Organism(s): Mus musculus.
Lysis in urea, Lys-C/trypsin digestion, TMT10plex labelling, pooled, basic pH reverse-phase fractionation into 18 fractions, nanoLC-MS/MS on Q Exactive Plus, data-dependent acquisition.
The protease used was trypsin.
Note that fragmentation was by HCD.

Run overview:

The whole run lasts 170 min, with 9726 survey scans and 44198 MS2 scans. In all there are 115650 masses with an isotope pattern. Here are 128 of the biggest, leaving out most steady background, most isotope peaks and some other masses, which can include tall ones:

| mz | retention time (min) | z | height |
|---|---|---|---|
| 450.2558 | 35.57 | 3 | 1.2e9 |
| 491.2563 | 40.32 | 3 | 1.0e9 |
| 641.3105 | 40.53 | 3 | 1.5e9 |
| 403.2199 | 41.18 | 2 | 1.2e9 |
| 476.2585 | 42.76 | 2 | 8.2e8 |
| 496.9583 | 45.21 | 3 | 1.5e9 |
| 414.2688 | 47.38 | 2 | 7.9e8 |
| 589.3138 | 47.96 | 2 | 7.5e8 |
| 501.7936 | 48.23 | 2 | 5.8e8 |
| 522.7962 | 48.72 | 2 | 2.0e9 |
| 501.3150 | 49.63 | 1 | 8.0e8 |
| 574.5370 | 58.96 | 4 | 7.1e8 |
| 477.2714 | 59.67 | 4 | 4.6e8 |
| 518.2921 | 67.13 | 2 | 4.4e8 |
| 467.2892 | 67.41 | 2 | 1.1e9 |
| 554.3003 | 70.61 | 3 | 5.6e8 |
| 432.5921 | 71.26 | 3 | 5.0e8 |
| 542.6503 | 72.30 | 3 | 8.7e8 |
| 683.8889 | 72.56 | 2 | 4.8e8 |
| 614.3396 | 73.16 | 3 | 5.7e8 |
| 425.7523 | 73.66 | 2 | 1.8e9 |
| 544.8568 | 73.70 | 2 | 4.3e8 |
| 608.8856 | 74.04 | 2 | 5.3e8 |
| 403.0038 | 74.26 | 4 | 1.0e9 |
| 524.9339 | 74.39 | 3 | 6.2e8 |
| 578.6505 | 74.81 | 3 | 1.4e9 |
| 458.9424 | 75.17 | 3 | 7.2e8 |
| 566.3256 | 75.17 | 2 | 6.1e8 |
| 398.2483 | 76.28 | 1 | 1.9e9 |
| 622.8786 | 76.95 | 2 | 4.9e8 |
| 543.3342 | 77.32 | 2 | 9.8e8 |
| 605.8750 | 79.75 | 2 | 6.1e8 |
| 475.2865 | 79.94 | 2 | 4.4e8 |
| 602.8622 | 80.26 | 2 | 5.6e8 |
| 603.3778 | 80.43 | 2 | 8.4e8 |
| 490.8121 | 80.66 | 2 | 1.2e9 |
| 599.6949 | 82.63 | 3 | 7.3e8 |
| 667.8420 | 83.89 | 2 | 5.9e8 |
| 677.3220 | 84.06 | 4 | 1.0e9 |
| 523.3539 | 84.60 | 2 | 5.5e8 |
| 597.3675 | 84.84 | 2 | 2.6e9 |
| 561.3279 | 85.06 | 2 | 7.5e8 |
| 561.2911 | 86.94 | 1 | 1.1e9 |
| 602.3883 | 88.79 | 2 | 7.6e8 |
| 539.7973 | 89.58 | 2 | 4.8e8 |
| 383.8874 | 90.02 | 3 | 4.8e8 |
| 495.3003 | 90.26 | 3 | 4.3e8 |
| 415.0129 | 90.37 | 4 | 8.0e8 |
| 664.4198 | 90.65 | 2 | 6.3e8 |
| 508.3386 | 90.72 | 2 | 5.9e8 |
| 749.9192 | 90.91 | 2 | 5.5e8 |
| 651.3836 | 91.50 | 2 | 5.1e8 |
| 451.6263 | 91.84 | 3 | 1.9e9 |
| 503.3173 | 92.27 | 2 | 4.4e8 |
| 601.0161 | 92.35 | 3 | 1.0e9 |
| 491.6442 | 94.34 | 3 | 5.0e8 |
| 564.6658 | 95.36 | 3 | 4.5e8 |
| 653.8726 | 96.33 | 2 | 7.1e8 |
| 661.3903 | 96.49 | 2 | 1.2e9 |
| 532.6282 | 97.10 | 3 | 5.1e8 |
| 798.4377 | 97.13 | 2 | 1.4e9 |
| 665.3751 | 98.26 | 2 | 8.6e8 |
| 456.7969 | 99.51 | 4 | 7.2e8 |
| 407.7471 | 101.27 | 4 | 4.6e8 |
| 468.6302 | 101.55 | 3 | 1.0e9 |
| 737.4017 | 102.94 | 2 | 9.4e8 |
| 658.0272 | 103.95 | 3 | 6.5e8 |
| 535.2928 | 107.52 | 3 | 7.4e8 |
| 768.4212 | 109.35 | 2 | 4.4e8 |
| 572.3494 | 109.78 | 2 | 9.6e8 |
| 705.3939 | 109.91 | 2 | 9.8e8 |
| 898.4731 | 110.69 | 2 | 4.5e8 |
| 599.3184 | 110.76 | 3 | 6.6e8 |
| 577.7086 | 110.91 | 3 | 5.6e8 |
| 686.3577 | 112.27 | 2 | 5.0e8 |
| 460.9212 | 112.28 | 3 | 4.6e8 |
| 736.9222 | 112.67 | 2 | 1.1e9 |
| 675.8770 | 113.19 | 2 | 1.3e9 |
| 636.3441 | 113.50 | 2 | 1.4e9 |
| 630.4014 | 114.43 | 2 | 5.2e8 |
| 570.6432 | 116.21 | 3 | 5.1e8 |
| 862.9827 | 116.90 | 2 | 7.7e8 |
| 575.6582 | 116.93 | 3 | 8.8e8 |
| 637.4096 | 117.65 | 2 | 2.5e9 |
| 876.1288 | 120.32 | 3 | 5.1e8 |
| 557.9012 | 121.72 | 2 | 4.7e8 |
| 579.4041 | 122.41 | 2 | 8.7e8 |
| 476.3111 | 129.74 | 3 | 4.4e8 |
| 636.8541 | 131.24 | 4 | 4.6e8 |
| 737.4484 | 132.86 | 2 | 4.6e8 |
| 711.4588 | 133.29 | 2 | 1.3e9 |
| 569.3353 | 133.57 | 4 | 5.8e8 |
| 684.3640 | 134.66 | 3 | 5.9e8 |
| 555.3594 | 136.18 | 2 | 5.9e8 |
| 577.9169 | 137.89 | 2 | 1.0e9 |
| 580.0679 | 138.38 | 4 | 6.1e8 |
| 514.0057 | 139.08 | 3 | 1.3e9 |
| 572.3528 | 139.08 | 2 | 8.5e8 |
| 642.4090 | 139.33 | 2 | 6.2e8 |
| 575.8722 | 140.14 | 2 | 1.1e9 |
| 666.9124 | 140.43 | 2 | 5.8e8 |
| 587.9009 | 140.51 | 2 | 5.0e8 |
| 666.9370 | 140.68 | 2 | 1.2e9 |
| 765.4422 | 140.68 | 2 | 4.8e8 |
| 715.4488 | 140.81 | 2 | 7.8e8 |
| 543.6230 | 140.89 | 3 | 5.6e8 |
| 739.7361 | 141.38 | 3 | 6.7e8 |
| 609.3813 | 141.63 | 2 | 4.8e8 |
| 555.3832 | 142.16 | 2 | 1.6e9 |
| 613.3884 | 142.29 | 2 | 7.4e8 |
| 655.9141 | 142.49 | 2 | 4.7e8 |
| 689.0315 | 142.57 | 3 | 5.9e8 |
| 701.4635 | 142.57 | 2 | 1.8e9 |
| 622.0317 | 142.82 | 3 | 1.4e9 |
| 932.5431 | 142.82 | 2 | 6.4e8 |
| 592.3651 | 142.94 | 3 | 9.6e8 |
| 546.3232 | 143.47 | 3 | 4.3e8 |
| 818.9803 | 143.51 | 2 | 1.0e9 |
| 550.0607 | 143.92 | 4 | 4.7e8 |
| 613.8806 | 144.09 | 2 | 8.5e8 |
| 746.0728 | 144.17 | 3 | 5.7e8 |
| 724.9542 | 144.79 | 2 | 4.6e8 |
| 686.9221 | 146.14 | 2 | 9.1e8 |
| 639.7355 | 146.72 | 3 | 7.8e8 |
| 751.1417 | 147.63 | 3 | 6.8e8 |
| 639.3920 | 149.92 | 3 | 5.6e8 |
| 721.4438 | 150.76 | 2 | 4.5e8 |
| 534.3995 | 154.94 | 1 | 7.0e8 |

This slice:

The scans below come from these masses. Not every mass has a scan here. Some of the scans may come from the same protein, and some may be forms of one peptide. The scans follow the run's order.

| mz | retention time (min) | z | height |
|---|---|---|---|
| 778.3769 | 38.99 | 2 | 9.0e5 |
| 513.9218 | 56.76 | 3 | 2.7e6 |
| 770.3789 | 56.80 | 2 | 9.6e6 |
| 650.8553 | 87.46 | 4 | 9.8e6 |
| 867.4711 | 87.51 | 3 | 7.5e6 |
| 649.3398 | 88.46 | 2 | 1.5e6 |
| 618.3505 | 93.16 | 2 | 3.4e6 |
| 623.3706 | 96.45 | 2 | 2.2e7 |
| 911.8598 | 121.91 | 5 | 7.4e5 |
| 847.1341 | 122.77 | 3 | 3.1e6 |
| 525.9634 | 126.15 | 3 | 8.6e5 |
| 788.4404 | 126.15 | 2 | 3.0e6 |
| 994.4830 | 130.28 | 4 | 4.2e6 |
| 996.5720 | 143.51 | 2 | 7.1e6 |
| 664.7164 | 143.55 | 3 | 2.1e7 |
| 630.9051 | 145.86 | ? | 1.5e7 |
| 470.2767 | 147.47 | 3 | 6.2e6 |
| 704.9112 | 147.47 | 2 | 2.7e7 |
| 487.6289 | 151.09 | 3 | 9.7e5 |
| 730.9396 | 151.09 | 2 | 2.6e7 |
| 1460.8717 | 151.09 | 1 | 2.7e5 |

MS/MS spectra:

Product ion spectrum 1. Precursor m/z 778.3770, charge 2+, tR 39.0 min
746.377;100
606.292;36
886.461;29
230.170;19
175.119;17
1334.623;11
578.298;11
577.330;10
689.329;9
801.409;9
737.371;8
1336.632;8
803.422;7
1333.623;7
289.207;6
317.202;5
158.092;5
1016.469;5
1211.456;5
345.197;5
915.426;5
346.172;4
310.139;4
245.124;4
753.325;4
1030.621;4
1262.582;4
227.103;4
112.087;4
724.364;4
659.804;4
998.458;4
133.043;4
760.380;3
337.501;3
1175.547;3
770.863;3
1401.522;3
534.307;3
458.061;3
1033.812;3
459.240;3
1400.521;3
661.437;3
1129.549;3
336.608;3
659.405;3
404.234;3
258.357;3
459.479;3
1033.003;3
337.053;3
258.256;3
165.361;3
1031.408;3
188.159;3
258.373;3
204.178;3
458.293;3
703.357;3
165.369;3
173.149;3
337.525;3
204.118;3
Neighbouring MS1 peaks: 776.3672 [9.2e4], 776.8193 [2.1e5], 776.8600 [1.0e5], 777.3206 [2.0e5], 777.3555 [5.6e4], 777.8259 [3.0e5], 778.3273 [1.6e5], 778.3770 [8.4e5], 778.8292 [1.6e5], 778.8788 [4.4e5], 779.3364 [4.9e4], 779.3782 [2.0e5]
Best candidate: [TMT6plex]-SSSDM[Oxidation]PETITSR
Confidence in the match: near certain
From: Signal peptide peptidase (Hm13, Q9D8V0)
Peak labels: Imm-R-NH3 112.09; y1-NH3+ 158.09; y1+ 175.12; intact tag 230.17; y2-NH3+ 245.12; a1+ 289.21; b1+ 317.20; y3-NH3+ 346.17; b2+ 404.23; y5+ 577.33; a4+ 578.30; b4+ 606.29; b5-CH4SO+ 689.33; p-CH4SO++ 746.38; b5+ 753.33; y7+ 803.42; y8-CH4SO+ 886.46; b7-CH4SO+ 915.43; b8-CH4SO+ 1016.47; b9-CH4SO+ 1129.55; b9-H2O+ 1175.55

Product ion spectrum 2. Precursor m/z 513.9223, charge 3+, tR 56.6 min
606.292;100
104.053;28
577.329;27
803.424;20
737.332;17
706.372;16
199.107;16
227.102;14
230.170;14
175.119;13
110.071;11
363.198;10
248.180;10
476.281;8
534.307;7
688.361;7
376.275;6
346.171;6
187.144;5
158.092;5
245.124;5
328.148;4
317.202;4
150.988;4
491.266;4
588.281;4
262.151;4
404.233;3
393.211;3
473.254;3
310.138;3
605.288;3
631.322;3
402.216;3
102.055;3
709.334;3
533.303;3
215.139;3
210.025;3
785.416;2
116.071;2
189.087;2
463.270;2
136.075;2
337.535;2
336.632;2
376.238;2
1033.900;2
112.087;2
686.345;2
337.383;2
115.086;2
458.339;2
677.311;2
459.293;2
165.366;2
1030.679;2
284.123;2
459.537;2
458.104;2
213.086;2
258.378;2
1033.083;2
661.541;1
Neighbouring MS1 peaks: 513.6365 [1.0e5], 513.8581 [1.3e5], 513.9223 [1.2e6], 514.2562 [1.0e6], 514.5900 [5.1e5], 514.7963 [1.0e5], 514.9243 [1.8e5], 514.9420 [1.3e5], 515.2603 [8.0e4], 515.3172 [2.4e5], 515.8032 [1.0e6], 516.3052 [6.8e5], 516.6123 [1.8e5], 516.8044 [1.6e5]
Compared with scan 1, the neutral mass is about 15.99 Da lighter. The peaks in common include scan 1's b1+, b2+, b4+, y1+, y5+ and y7+. Shifted by that mass: scan 1's b5+ to 737.33.
Best candidate: [TMT6plex]-SSSDMPETITSR
Confidence in the match: near certain
From: Signal peptide peptidase (Hm13, Q9D8V0)
Peak labels: Imm-E 102.06; Imm-M 104.05; Imm-R-NH3 112.09; y1-NH3+ 158.09; y1+ 175.12; int TI-CO 187.14; int TS 189.09; int PE-CO 199.11; int TI 215.14; int PE 227.10; intact tag 230.17; y2-NH3+ 245.12; y2+ 262.15; int PET-H2O 310.14; b1+ 317.20; int PET 328.15; y3-NH3+ 346.17; y3+ 363.20; a2+ 376.24; y7-H2O++ 393.21; y7++ 402.22; b2+ 404.23; a3+ 463.27; b3-H2O+ 473.25; y4+ 476.28; b3+ 491.27; y5+ 577.33; b4-H2O+ 588.28; b4+ 606.29; y6-H2O+ 688.36; y6+ 706.37; a5+ 709.33; b5+ 737.33; y7-H2O+ 785.42; y7+ 803.42

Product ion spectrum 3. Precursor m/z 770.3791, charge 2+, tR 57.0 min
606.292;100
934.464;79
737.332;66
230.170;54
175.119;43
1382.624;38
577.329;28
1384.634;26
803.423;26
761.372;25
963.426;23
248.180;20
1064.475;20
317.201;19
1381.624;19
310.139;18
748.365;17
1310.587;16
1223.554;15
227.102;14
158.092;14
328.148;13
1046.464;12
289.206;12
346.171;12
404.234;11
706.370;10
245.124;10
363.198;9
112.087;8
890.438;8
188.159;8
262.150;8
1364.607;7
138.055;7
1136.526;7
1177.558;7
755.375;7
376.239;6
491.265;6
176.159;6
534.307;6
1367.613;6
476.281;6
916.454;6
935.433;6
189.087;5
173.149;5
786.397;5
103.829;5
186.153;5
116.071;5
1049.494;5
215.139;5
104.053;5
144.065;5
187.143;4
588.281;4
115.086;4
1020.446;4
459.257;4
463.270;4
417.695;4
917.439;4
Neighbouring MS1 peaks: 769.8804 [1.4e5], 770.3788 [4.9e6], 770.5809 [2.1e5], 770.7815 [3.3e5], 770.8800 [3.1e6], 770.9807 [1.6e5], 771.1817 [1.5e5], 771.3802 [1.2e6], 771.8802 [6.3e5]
The same neutral mass as scan 2, at another charge and at about the same time. Shared peaks include scan 2's b5+, y1+, y2+, y3+, y4+, y5+, y6+ and y7+.
Best candidate: [TMT6plex]-SSSDMPETITSR
Confidence in the match: near certain
From: Signal peptide peptidase (Hm13, Q9D8V0)
Peak labels: Imm-M 104.05; Imm-R-NH3 112.09; y1-NH3+ 158.09; y1+ 175.12; int TI-CO 187.14; int TS 189.09; int TI 215.14; int PE 227.10; intact tag 230.17; y2-NH3+ 245.12; y2+ 262.15; a1+ 289.21; int PET-H2O 310.14; b1+ 317.20; int PET 328.15; y3-NH3+ 346.17; y3+ 363.20; a2+ 376.24; b2+ 404.23; y4-NH3+ 459.26; a3+ 463.27; y4+ 476.28; b3+ 491.27; y5+ 577.33; b4-H2O+ 588.28; b4+ 606.29; y6+ 706.37; b5+ 737.33; p-H2O++ 761.37; y7-NH3+ 786.40; y7+ 803.42; y8-H2O+ 916.45; y8-NH3+ 917.44; y8+ 934.46; a7+ 935.43; b7+ 963.43; b8-H2O+ 1046.46; y9+ 1049.49; b8+ 1064.48; y10+ 1136.53; b9+ 1177.56; y11+ 1223.55

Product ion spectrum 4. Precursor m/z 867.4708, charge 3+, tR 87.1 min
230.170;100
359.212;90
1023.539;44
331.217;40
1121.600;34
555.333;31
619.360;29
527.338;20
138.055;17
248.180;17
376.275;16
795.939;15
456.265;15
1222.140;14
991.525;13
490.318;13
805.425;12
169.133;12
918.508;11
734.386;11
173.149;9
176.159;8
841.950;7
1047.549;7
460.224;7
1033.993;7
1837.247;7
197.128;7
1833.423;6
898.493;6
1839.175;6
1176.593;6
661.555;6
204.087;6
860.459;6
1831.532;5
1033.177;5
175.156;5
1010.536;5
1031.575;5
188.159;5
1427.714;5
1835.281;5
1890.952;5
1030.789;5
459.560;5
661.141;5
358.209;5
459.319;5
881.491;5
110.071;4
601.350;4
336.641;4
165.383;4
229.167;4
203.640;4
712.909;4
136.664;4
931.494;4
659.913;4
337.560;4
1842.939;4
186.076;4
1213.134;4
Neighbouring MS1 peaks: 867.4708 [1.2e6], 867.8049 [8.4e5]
Best candidate: [TMT6plex]-EPVPSAAEGK[TMT6plex]EELADENK[TMT6plex]
Confidence in the match: near certain
From: Caveolae-associated protein 2 (Cavin2, Q63918)
Peak labels: int PV-CO 169.13; int PV 197.13; intact tag 230.17; a1+ 331.22; b1+ 359.21; y1+ 376.28; b2+ 456.27; y2+ 490.32; a3+ 527.34; b3+ 555.33; y3-H2O+ 601.35; y3+ 619.36; b10++ 712.91; y4+ 734.39; y10++ 795.94; y5+ 805.43; b12++ 841.95; y11++ 860.46; b7+ 881.49; b13++ 898.49; y6+ 918.51; y13++ 931.49; b15++ 991.53; b8+ 1010.54; y15++ 1023.54; y7+ 1047.55; y17++ 1121.60; y8+ 1176.59

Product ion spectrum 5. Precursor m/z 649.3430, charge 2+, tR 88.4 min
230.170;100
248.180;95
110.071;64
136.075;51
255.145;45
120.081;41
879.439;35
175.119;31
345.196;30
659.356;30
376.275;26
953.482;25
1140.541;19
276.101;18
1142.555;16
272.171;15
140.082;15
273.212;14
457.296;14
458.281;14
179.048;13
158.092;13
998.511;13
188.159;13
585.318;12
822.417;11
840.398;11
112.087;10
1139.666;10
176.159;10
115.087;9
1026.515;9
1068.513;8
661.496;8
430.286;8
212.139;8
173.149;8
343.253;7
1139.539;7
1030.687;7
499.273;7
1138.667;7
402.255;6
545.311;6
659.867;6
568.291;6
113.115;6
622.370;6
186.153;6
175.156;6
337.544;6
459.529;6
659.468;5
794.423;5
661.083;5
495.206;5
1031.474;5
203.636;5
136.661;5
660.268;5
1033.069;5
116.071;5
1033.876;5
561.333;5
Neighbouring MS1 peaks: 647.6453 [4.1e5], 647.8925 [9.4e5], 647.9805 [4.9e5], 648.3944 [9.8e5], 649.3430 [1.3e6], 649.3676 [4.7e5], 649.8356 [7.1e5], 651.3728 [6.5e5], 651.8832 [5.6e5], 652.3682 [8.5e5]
Best candidate: [TMT6plex]-DISNYGFPR
Confidence in the match: very likely
From: Neutrophil collagenase (Mmp8, O70138)
Peak labels: Imm-R-NH3 112.09; Imm-F 120.08; Imm-Y 136.08; y1-NH3+ 158.09; y1+ 175.12; intact tag 230.17; y2-NH3+ 255.15; y2+ 272.17; b1+ 345.20; a2+ 430.29; b2+ 458.28; b3+ 545.31; b4+ 659.36; a5+ 794.42; b5+ 822.42; y7+ 840.40; b6+ 879.44; y8+ 953.48; a7+ 998.51; b7+ 1026.52

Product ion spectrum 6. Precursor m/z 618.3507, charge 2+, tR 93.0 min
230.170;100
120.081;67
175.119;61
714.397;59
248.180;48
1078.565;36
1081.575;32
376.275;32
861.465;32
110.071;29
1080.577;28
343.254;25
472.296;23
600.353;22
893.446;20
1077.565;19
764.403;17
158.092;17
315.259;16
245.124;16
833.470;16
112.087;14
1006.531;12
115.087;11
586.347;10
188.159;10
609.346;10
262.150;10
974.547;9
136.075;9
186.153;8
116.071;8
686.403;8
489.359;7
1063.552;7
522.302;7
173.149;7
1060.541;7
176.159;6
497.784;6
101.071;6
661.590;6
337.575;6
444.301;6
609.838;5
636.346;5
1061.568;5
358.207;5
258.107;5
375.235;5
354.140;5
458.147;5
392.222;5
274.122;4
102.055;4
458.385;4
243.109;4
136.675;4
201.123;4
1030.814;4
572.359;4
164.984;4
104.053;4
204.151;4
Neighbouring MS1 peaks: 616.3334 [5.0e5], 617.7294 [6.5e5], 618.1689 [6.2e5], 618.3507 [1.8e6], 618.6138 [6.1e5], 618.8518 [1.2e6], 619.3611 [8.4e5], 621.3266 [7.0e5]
Best candidate: [TMT6plex]-LEQNFLSR
Confidence in the match: near certain
From: DNA excision repair protein ERCC-1 (Ercc1, P07903)
Peak labels: Imm-Q 101.07; Imm-E 102.06; Imm-R-NH3 112.09; Imm-F 120.08; y1-NH3+ 158.09; y1+ 175.12; int LS 201.12; intact tag 230.17; int QN 243.11; y2-NH3+ 245.12; int EQ 258.11; y2+ 262.15; a1+ 315.26; b1+ 343.25; y3-NH3+ 358.21; y3+ 375.24; a2+ 444.30; b2+ 472.30; y4+ 522.30; a3+ 572.36; b3+ 600.35; p-H2O++ 609.35; p-NH3++ 609.84; y5+ 636.35; a4+ 686.40; b4+ 714.40; y6+ 764.40; a5+ 833.47; b5+ 861.47; y7+ 893.45; b6+ 974.55

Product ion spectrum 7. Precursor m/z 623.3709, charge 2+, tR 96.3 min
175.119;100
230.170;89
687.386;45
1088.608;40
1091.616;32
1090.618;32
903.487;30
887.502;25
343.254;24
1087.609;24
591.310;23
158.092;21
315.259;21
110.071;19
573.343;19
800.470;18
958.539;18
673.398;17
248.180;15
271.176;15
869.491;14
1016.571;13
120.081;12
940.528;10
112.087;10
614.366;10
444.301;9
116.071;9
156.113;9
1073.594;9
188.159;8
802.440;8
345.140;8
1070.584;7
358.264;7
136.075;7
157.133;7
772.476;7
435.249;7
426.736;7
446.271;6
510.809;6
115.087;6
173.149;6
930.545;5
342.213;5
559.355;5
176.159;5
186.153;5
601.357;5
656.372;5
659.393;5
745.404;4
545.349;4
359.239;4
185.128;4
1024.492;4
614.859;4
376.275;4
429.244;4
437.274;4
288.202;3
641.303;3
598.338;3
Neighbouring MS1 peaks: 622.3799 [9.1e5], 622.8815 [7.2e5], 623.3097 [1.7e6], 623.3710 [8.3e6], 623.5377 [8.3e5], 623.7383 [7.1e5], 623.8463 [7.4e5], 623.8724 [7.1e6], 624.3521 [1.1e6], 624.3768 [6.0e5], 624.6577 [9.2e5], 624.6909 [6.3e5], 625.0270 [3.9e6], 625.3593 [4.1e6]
Best candidate: [TMT6plex]-LTENLSALR
Confidence in the match: near certain
From: Protein bicaudal D homolog 2 (Bicd2, Q921C5)
Peak labels: Imm-R-NH3 112.09; int AL-CO 157.13; y1-NH3+ 158.09; y1+ 175.12; int AL 185.13; intact tag 230.17; y2-NH3+ 271.18; y2+ 288.20; a1+ 315.26; y3-NH3+ 342.21; b1+ 343.25; int TEN 345.14; y3+ 359.24; y4-NH3+ 429.24; b2+ 444.30; y4+ 446.27; a3+ 545.35; y5+ 559.36; b3+ 573.34; p-H2O++ 614.37; p-NH3++ 614.86; y6-NH3+ 656.37; a4+ 659.39; y6+ 673.40; b4+ 687.39; a5+ 772.48; b5+ 800.47; y7+ 802.44; b6-H2O+ 869.49; b6+ 887.50; y8+ 903.49; a7+ 930.55; b7-H2O+ 940.53; b7+ 958.54

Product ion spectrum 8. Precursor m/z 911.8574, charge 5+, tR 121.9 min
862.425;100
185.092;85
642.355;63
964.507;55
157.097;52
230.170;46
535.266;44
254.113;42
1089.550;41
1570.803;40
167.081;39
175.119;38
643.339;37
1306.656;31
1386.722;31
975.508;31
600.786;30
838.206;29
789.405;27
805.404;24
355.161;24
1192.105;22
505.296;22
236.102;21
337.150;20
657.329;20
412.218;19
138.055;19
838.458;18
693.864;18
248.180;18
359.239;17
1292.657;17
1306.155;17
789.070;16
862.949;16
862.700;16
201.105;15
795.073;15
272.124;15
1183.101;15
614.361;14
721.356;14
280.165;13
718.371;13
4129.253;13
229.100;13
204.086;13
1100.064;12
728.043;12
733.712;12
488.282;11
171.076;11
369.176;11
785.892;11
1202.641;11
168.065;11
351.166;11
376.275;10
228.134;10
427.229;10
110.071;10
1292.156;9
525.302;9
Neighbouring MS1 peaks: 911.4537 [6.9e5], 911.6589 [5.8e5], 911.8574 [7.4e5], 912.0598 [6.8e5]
Best candidate: [TMT6plex]-FQHPNTDMLQEK[TMT6plex]PSSPSPMPSSTPSPSLNLGSTEEAIR selected as M+2
Confidence in the match: near certain
From: Caveolae-associated protein 2 (Cavin2, Q63918)
Peak labels: Imm-H 110.07; int PS-CO 157.10; int PS-H2O 167.08; y1+ 175.12; int PS 185.09; int PM-CO 201.11; int LN 228.13; int PM 229.10; intact tag 230.17; int PSS-H2O 254.11; int PSS 272.12; y3+ 359.24; int PSSP 369.18; int PSLN 412.22; b5++ 427.23; y4+ 488.28; b2+ 505.30; int PSLNL 525.30; b7++ 535.27; b8++ 600.79; a3+ 614.36; b3+ 642.36; b12+++ 643.34; b9++ 657.33; y13++ 693.86; y6+ 718.37; b10++ 721.36; b15+++ 733.71; b17+++ 795.07; y7+ 805.40; y8+ 862.43; b12++ 964.51; y9+ 975.51; y10+ 1089.55; b15++ 1100.06; b17-H2O++ 1183.10; b17++ 1192.11; y11+ 1202.64; b19++ 1306.16; b19++ isotope 1306.66; y13+ 1386.72; y15+ 1570.80

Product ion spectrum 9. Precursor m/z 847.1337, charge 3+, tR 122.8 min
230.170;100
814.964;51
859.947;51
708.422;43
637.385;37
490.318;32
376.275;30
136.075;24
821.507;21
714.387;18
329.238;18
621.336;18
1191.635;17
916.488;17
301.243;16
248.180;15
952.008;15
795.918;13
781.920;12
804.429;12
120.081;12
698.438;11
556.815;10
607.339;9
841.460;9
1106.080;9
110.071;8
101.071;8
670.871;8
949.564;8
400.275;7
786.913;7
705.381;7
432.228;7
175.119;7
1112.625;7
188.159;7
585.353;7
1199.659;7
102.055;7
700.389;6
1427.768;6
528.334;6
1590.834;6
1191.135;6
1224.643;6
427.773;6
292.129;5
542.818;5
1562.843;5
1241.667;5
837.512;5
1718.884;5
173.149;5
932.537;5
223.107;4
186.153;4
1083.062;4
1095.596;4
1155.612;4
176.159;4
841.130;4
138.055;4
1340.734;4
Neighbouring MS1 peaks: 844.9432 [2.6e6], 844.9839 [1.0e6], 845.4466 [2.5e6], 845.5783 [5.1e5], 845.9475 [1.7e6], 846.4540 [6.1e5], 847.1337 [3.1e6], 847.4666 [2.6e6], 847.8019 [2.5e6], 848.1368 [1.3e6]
Best candidate: [TMT6plex]-VAQGIREEEVSYQLAFNK[TMT6plex]
Confidence in the match: near certain
From: Exocyst complex component 1 (Exoc1, Q8R3S6)
Peak labels: Imm-Q 101.07; Imm-E 102.06; Imm-F 120.08; Imm-Y 136.08; intact tag 230.17; int YQ 292.13; a1+ 301.24; b1+ 329.24; y1+ 376.28; b2+ 400.28; b6++ 427.77; y2+ 490.32; b3+ 528.33; b8++ 556.82; b4+ 585.35; b9++ 621.34; y3+ 637.39; b10++ 670.87; b5+ 698.44; b11-H2O++ 705.38; y4+ 708.42; b11++ 714.39; b12-H2O++ 786.91; b12++ 795.92; y5+ 821.51; b6-NH3+ 837.51; p-H2O+++ 841.13; p-NH3+++ 841.46; b13++ 859.95; b14++ 916.49; y6-NH3+ 932.54; y6+ 949.56; b15++ 952.01; b8-NH3+ 1095.60; y17++ 1106.08; b8+ 1112.63; y8+ 1199.66; b9-NH3+ 1224.64; b9+ 1241.67; b10+ 1340.73; b11+ 1427.77; a12+ 1562.84; b12+ 1590.83; b13+ 1718.88

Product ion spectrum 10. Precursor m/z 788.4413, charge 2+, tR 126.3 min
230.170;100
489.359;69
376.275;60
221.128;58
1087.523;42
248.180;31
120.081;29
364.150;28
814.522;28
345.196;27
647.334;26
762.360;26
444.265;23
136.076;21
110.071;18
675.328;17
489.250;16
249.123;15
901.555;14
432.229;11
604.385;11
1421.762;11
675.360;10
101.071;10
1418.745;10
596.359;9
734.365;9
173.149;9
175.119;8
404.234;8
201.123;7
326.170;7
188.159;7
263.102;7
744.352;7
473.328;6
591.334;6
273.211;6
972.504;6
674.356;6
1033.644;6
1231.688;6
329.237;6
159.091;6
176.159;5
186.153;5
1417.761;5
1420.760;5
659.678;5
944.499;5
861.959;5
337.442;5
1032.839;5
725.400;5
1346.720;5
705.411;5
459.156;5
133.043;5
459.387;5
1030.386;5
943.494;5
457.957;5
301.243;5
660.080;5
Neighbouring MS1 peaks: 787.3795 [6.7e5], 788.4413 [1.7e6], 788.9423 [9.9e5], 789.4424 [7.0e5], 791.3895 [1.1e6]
Best candidate: [TMT6plex]-DSGWSPLDIK[TMT6plex]
Confidence in the match: near certain
From: RIKEN cDNA 2900026A02 gene (2900026A02Rik, A0A1B0GR85)
Peak labels: Imm-W 159.09; intact tag 230.17; int PLD 326.17; b1+ 345.20; y1+ 376.28; a2+ 404.23; b2+ 432.23; b3+ 489.25; y2+ 489.36; y3+ 604.39; a4+ 647.33; b4+ 675.33; a5+ 734.37; b5-H2O+ 744.35; b5+ 762.36; y5+ 814.52; y6+ 901.56; a7+ 944.50; b7+ 972.50; b8+ 1087.52; y9+ 1231.69

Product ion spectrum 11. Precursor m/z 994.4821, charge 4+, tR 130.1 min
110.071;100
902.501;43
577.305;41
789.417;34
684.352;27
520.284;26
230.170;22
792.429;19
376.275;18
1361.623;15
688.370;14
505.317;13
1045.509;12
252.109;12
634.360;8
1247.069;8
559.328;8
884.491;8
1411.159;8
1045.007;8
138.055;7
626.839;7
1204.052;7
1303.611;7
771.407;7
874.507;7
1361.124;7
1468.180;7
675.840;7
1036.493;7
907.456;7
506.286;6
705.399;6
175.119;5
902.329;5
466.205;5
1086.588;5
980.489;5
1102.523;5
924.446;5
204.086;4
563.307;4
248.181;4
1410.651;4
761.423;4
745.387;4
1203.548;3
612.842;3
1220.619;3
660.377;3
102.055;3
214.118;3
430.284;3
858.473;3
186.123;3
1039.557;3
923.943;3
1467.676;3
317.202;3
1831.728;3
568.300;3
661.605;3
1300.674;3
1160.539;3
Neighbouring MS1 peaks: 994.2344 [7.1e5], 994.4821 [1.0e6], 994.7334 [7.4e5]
Best candidate: [TMT6plex]-SLEETLHNVDLSSDDELPRDEEALEDSAEEK[TMT6plex] selected as M+2
Confidence in the match: near certain
From: Caveolae-associated protein 2 (Cavin2, Q63918)
Peak labels: Imm-E 102.06; Imm-H 110.07; int NV-CO 186.12; int NV 214.12; intact tag 230.17; int HN 252.11; b1+ 317.20; y1+ 376.28; b2+ 430.28; int HNVD 466.21; y2+ 505.32; b7++ 520.28; b3+ 559.33; b8-H2O++ 568.30; b8++ 577.31; b9++ 626.84; y3+ 634.36; a4+ 660.38; b10-NH3++ 675.84; b10++ 684.35; b4+ 688.37; y4+ 705.40; a5+ 761.42; b5-H2O+ 771.41; b5+ 789.42; y5+ 792.43; a6+ 874.51; b6-H2O+ 884.49; b6+ 902.50; y6+ 907.46; y14++ 923.94; y14++ isotope 924.45; y15++ 980.49; y7+ 1036.49; b7+ 1039.56; y16++ 1045.01; y16++ isotope 1045.51; y17++ 1102.52; y19++ 1203.55; y19++ isotope 1204.05; y9+ 1220.62; y20++ 1247.07; y21++ 1303.61; y22++ 1361.12; y22++ isotope 1361.62; y23++ 1410.65; y23++ isotope 1411.16; y24++ 1467.68; y24++ isotope 1468.18

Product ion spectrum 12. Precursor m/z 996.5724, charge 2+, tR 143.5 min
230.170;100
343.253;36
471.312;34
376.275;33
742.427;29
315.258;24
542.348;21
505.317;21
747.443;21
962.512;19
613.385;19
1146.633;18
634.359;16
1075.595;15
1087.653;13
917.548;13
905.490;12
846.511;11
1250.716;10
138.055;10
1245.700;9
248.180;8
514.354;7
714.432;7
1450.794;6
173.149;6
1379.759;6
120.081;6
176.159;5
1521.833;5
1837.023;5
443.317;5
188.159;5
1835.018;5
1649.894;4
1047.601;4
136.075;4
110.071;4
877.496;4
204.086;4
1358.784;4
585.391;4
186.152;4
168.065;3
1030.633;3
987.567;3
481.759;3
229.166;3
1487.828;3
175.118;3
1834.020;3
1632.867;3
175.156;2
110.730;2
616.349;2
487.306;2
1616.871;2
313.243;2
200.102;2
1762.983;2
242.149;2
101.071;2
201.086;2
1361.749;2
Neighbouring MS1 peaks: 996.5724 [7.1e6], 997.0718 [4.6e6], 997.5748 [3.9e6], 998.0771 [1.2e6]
Best candidate: [TMT6plex]-IQAAEYGLAVLEEK[TMT6plex]
Confidence in the match: near certain
From: Protein bicaudal D homolog 2 (Bicd2, Q921C5)
Peak labels: Imm-Q 101.07; Imm-Y 136.08; int QA 200.10; int AE 201.09; intact tag 230.17; int GLA 242.15; a1+ 315.26; b1+ 343.25; y1+ 376.28; a2+ 443.32; b2+ 471.31; y2-H2O+ 487.31; y2+ 505.32; a3+ 514.35; b3+ 542.35; a4+ 585.39; b4+ 613.39; y3-H2O+ 616.35; y3+ 634.36; a5+ 714.43; b5+ 742.43; y4+ 747.44; y5+ 846.51; a6+ 877.50; b6+ 905.49; y6+ 917.55; b7+ 962.51; p-H2O++ 987.57; y7+ 1030.63; a8+ 1047.60; b8+ 1075.60; y8+ 1087.65; b9+ 1146.63; b10+ 1245.70; y9+ 1250.72; b11+ 1358.78; y10-H2O+ 1361.75; y10+ 1379.76; y11+ 1450.79; b12+ 1487.83; y12+ 1521.83; b13+ 1616.87; y13-NH3+ 1632.87; y13+ 1649.89

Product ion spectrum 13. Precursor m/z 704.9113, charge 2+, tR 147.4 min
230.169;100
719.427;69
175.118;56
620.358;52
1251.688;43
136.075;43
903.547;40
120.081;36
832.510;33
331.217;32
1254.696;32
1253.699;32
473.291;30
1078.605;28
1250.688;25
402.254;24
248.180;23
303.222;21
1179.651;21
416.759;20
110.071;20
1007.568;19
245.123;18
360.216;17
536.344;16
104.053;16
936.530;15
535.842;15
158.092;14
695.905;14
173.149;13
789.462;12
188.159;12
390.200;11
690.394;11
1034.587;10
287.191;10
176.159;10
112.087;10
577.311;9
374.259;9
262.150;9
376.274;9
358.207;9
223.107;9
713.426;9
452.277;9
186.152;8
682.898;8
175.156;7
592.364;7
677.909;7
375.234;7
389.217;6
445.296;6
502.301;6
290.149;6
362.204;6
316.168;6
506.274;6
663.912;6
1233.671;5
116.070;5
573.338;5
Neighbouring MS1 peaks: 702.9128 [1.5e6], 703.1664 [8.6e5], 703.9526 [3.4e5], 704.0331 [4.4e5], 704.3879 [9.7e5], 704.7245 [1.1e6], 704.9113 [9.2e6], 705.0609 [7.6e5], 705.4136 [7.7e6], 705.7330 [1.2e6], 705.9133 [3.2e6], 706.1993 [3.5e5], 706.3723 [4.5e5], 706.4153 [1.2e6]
Best candidate: [TMT6plex]-TAAFVLAMLSR
Confidence in the match: near certain
From: ATP-dependent RNA helicase DDX19A (Ddx19a, Q61655) (or a close relative)
Peak labels: Imm-M 104.05; Imm-R-NH3 112.09; Imm-F 120.08; y1-NH3+ 158.09; y1+ 175.12; intact tag 230.17; y2-NH3+ 245.12; y2+ 262.15; int AAF 290.15; a1+ 303.22; int LAM 316.17; b1+ 331.22; y3-NH3+ 358.21; a2+ 374.26; y3+ 375.23; int AAFV 389.22; b2+ 402.25; a3+ 445.30; b3+ 473.29; y4+ 506.27; y5+ 577.31; a4+ 592.36; b4+ 620.36; y6+ 690.39; p-H2O++ 695.91; b5+ 719.43; y7+ 789.46; b6+ 832.51; b7+ 903.55; y8+ 936.53; y9+ 1007.57; b8+ 1034.59; y10+ 1078.61

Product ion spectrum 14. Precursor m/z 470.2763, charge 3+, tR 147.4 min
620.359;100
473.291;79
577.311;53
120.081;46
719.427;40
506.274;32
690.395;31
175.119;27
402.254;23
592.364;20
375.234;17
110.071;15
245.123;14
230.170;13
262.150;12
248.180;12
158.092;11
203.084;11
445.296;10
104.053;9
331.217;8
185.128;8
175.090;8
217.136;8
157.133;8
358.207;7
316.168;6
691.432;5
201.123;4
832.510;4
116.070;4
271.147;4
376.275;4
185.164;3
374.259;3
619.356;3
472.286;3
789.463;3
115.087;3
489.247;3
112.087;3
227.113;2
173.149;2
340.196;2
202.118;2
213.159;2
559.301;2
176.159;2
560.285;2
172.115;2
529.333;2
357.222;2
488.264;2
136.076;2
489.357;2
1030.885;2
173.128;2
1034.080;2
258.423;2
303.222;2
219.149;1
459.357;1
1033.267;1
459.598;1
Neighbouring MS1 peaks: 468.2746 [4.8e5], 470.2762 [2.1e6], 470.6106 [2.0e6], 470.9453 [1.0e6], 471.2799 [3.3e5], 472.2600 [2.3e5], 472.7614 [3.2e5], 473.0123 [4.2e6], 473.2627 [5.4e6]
The same neutral mass as scan 13, at another charge and at about the same time. Shared peaks include scan 13's b6+, y1+, y2+, y3+, y4+, y5+, y6+ and y7+.
Best candidate: [TMT6plex]-TAAFVLAMLSR
Confidence in the match: near certain
From: ATP-dependent RNA helicase DDX19A (Ddx19a, Q61655) (or a close relative)
Peak labels: Imm-M 104.05; Imm-R-NH3 112.09; Imm-F 120.08; int LA-CO 157.13; y1-NH3+ 158.09; int LS-CO 173.13; int AM-CO 175.09; y1+ 175.12; int LA 185.13; int VL-CO 185.16; int LS 201.12; int AM 203.08; int VL 213.16; intact tag 230.17; y2-NH3+ 245.12; y2+ 262.15; a1+ 303.22; int LAM 316.17; b1+ 331.22; y3-H2O+ 357.22; y3-NH3+ 358.21; a2+ 374.26; y3+ 375.23; b2+ 402.25; a3+ 445.30; b3+ 473.29; y4-H2O+ 488.26; y4-NH3+ 489.25; y4+ 506.27; y5-H2O+ 559.30; y5-NH3+ 560.29; y5+ 577.31; a4+ 592.36; b4+ 620.36; y6+ 690.40; a5+ 691.43; b5+ 719.43; y7+ 789.46; b6+ 832.51

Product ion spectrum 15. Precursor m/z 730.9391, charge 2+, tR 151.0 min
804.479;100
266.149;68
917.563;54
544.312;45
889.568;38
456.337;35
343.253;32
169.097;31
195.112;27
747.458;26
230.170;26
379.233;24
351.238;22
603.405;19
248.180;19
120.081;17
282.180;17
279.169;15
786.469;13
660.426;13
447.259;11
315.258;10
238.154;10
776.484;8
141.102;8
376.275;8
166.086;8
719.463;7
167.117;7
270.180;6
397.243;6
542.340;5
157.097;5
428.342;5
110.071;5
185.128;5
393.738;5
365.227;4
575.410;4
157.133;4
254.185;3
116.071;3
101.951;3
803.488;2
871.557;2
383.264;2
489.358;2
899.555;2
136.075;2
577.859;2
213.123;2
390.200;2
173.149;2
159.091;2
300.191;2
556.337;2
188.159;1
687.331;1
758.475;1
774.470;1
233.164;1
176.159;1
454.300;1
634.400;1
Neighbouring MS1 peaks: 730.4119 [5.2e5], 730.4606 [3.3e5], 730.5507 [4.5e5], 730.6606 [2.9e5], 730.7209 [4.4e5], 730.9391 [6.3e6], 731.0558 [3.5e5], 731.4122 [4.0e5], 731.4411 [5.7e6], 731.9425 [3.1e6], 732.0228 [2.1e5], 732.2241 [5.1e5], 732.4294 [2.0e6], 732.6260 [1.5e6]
Best candidate: [TMT6plex]-LLFGSGLPPALF
Confidence in the match: near certain
From: Proteasome assembly chaperone 2 (Psmg2, Q9EST4)
Peak labels: Imm-F 120.08; int PA-CO 141.10; int AL-CO 157.13; y1+ 166.09; int PP-CO 167.12; int PA 169.10; int AL 185.13; int PP 195.11; intact tag 230.17; int PPA 266.15; y2+ 279.17; int PAL 282.18; a1+ 315.26; b1+ 343.25; int LPPA 379.23; a2+ 428.34; y4+ 447.26; b2+ 456.34; y5+ 544.31; a3+ 575.41; b3+ 603.41; b4+ 660.43; a5+ 719.46; b5+ 747.46; a6+ 776.48; b6-H2O+ 786.47; b6+ 804.48; a7+ 889.57; b7-H2O+ 899.56; b7+ 917.56

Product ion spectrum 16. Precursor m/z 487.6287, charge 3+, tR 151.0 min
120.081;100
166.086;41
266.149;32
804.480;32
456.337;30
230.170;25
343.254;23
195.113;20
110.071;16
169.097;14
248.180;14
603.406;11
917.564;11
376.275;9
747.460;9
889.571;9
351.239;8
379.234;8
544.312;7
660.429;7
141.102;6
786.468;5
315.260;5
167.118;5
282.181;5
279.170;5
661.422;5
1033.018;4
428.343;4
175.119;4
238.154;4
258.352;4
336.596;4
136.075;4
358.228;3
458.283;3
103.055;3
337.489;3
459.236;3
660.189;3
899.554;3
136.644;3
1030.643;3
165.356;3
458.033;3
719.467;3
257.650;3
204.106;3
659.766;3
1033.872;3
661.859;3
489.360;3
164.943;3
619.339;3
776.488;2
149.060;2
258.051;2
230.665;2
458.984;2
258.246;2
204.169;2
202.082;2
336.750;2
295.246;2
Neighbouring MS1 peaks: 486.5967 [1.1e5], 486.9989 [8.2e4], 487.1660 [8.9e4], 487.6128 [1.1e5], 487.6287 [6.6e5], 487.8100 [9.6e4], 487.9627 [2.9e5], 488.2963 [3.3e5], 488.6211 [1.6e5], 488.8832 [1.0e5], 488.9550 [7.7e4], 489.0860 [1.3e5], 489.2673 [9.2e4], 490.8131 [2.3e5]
The same neutral mass as scan 15, in a different charge state and at about the same time. Recurring here: scan 15's b3+, b4+, b5+, b6+, b7+, y1+, y2+ and y5+.
Best candidate: [TMT6plex]-LLFGSGLPPALF
Confidence in the match: near certain
From: Proteasome assembly chaperone 2 (Psmg2, Q9EST4)
Peak labels: Imm-F 120.08; int PA-CO 141.10; y1+ 166.09; int PP-CO 167.12; int PA 169.10; int PP 195.11; int GSG 202.08; intact tag 230.17; int PPA 266.15; y2+ 279.17; int PAL 282.18; a1+ 315.26; b1+ 343.25; int LPPA 379.23; a2+ 428.34; b2+ 456.34; y5+ 544.31; b3+ 603.41; b4+ 660.43; a5+ 719.47; b5+ 747.46; a6+ 776.49; b6-H2O+ 786.47; b6+ 804.48; a7+ 889.57; b7-H2O+ 899.55; b7+ 917.56

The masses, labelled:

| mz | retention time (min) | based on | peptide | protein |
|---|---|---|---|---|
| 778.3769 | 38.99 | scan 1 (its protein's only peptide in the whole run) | [TMT6plex]-SSSDM[Oxidation]PETITSR | Hm13 (rests on one peptide) |
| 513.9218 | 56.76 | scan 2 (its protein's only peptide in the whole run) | [TMT6plex]-SSSDMPETITSR | Hm13 (rests on one peptide) |
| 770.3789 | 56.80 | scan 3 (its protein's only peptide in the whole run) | [TMT6plex]-SSSDMPETITSR | Hm13 (rests on one peptide) |
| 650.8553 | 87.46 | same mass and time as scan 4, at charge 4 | [TMT6plex]-EPVPSAAEGK[TMT6plex]EELADENK[TMT6plex] | Cavin2 |
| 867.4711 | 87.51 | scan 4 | [TMT6plex]-EPVPSAAEGK[TMT6plex]EELADENK[TMT6plex] | Cavin2 |
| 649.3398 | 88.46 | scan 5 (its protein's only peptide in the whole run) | [TMT6plex]-DISNYGFPR | Mmp8 (rests on one peptide) |
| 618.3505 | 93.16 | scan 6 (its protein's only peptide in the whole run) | [TMT6plex]-LEQNFLSR | Ercc1 (rests on one peptide) |
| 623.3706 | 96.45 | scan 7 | [TMT6plex]-LTENLSALR | Bicd2 |
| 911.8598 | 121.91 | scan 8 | [TMT6plex]-FQHPNTDMLQEK[TMT6plex]PSSPSPMPSSTPSPSLNLGSTEEAIR selected as M+2 | Cavin2 |
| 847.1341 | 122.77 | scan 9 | [TMT6plex]-VAQGIREEEVSYQLAFNK[TMT6plex] | Exoc1 |
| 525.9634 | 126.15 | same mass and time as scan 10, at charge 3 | [TMT6plex]-DSGWSPLDIK[TMT6plex] | RIKEN cDNA 2900026A02 gene (A0A1B0GR85) |
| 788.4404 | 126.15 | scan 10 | [TMT6plex]-DSGWSPLDIK[TMT6plex] | RIKEN cDNA 2900026A02 gene (A0A1B0GR85) |
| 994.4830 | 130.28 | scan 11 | [TMT6plex]-SLEETLHNVDLSSDDELPRDEEALEDSAEEK[TMT6plex] selected as M+2 | Cavin2 |
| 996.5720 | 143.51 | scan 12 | [TMT6plex]-IQAAEYGLAVLEEK[TMT6plex] | Bicd2 |
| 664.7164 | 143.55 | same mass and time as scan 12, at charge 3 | [TMT6plex]-IQAAEYGLAVLEEK[TMT6plex] | Bicd2 |
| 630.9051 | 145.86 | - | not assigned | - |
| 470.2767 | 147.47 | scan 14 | [TMT6plex]-TAAFVLAMLSR | Ddx19a (or a close relative) |
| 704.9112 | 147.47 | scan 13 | [TMT6plex]-TAAFVLAMLSR | Ddx19a (or a close relative) |
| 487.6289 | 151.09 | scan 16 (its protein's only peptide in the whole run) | [TMT6plex]-LLFGSGLPPALF | Psmg2 (rests on one peptide) |
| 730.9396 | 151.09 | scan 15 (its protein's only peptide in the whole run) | [TMT6plex]-LLFGSGLPPALF | Psmg2 (rests on one peptide) |
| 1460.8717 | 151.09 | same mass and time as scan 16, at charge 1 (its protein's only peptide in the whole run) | [TMT6plex]-LLFGSGLPPALF | Psmg2 (rests on one peptide) |

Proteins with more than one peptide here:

- Scans 4, 8 and 11: 3 peptides of Caveolae-associated protein 2 (Cavin2, Q63918). These scans cover residues 11-48 and 174-222 of its 418 residues.
- Scans 7 and 12: 2 peptides of Protein bicaudal D homolog 2 (Bicd2, Q921C5). These scans cover residues 41-54 and 392-400 of its 820 residues.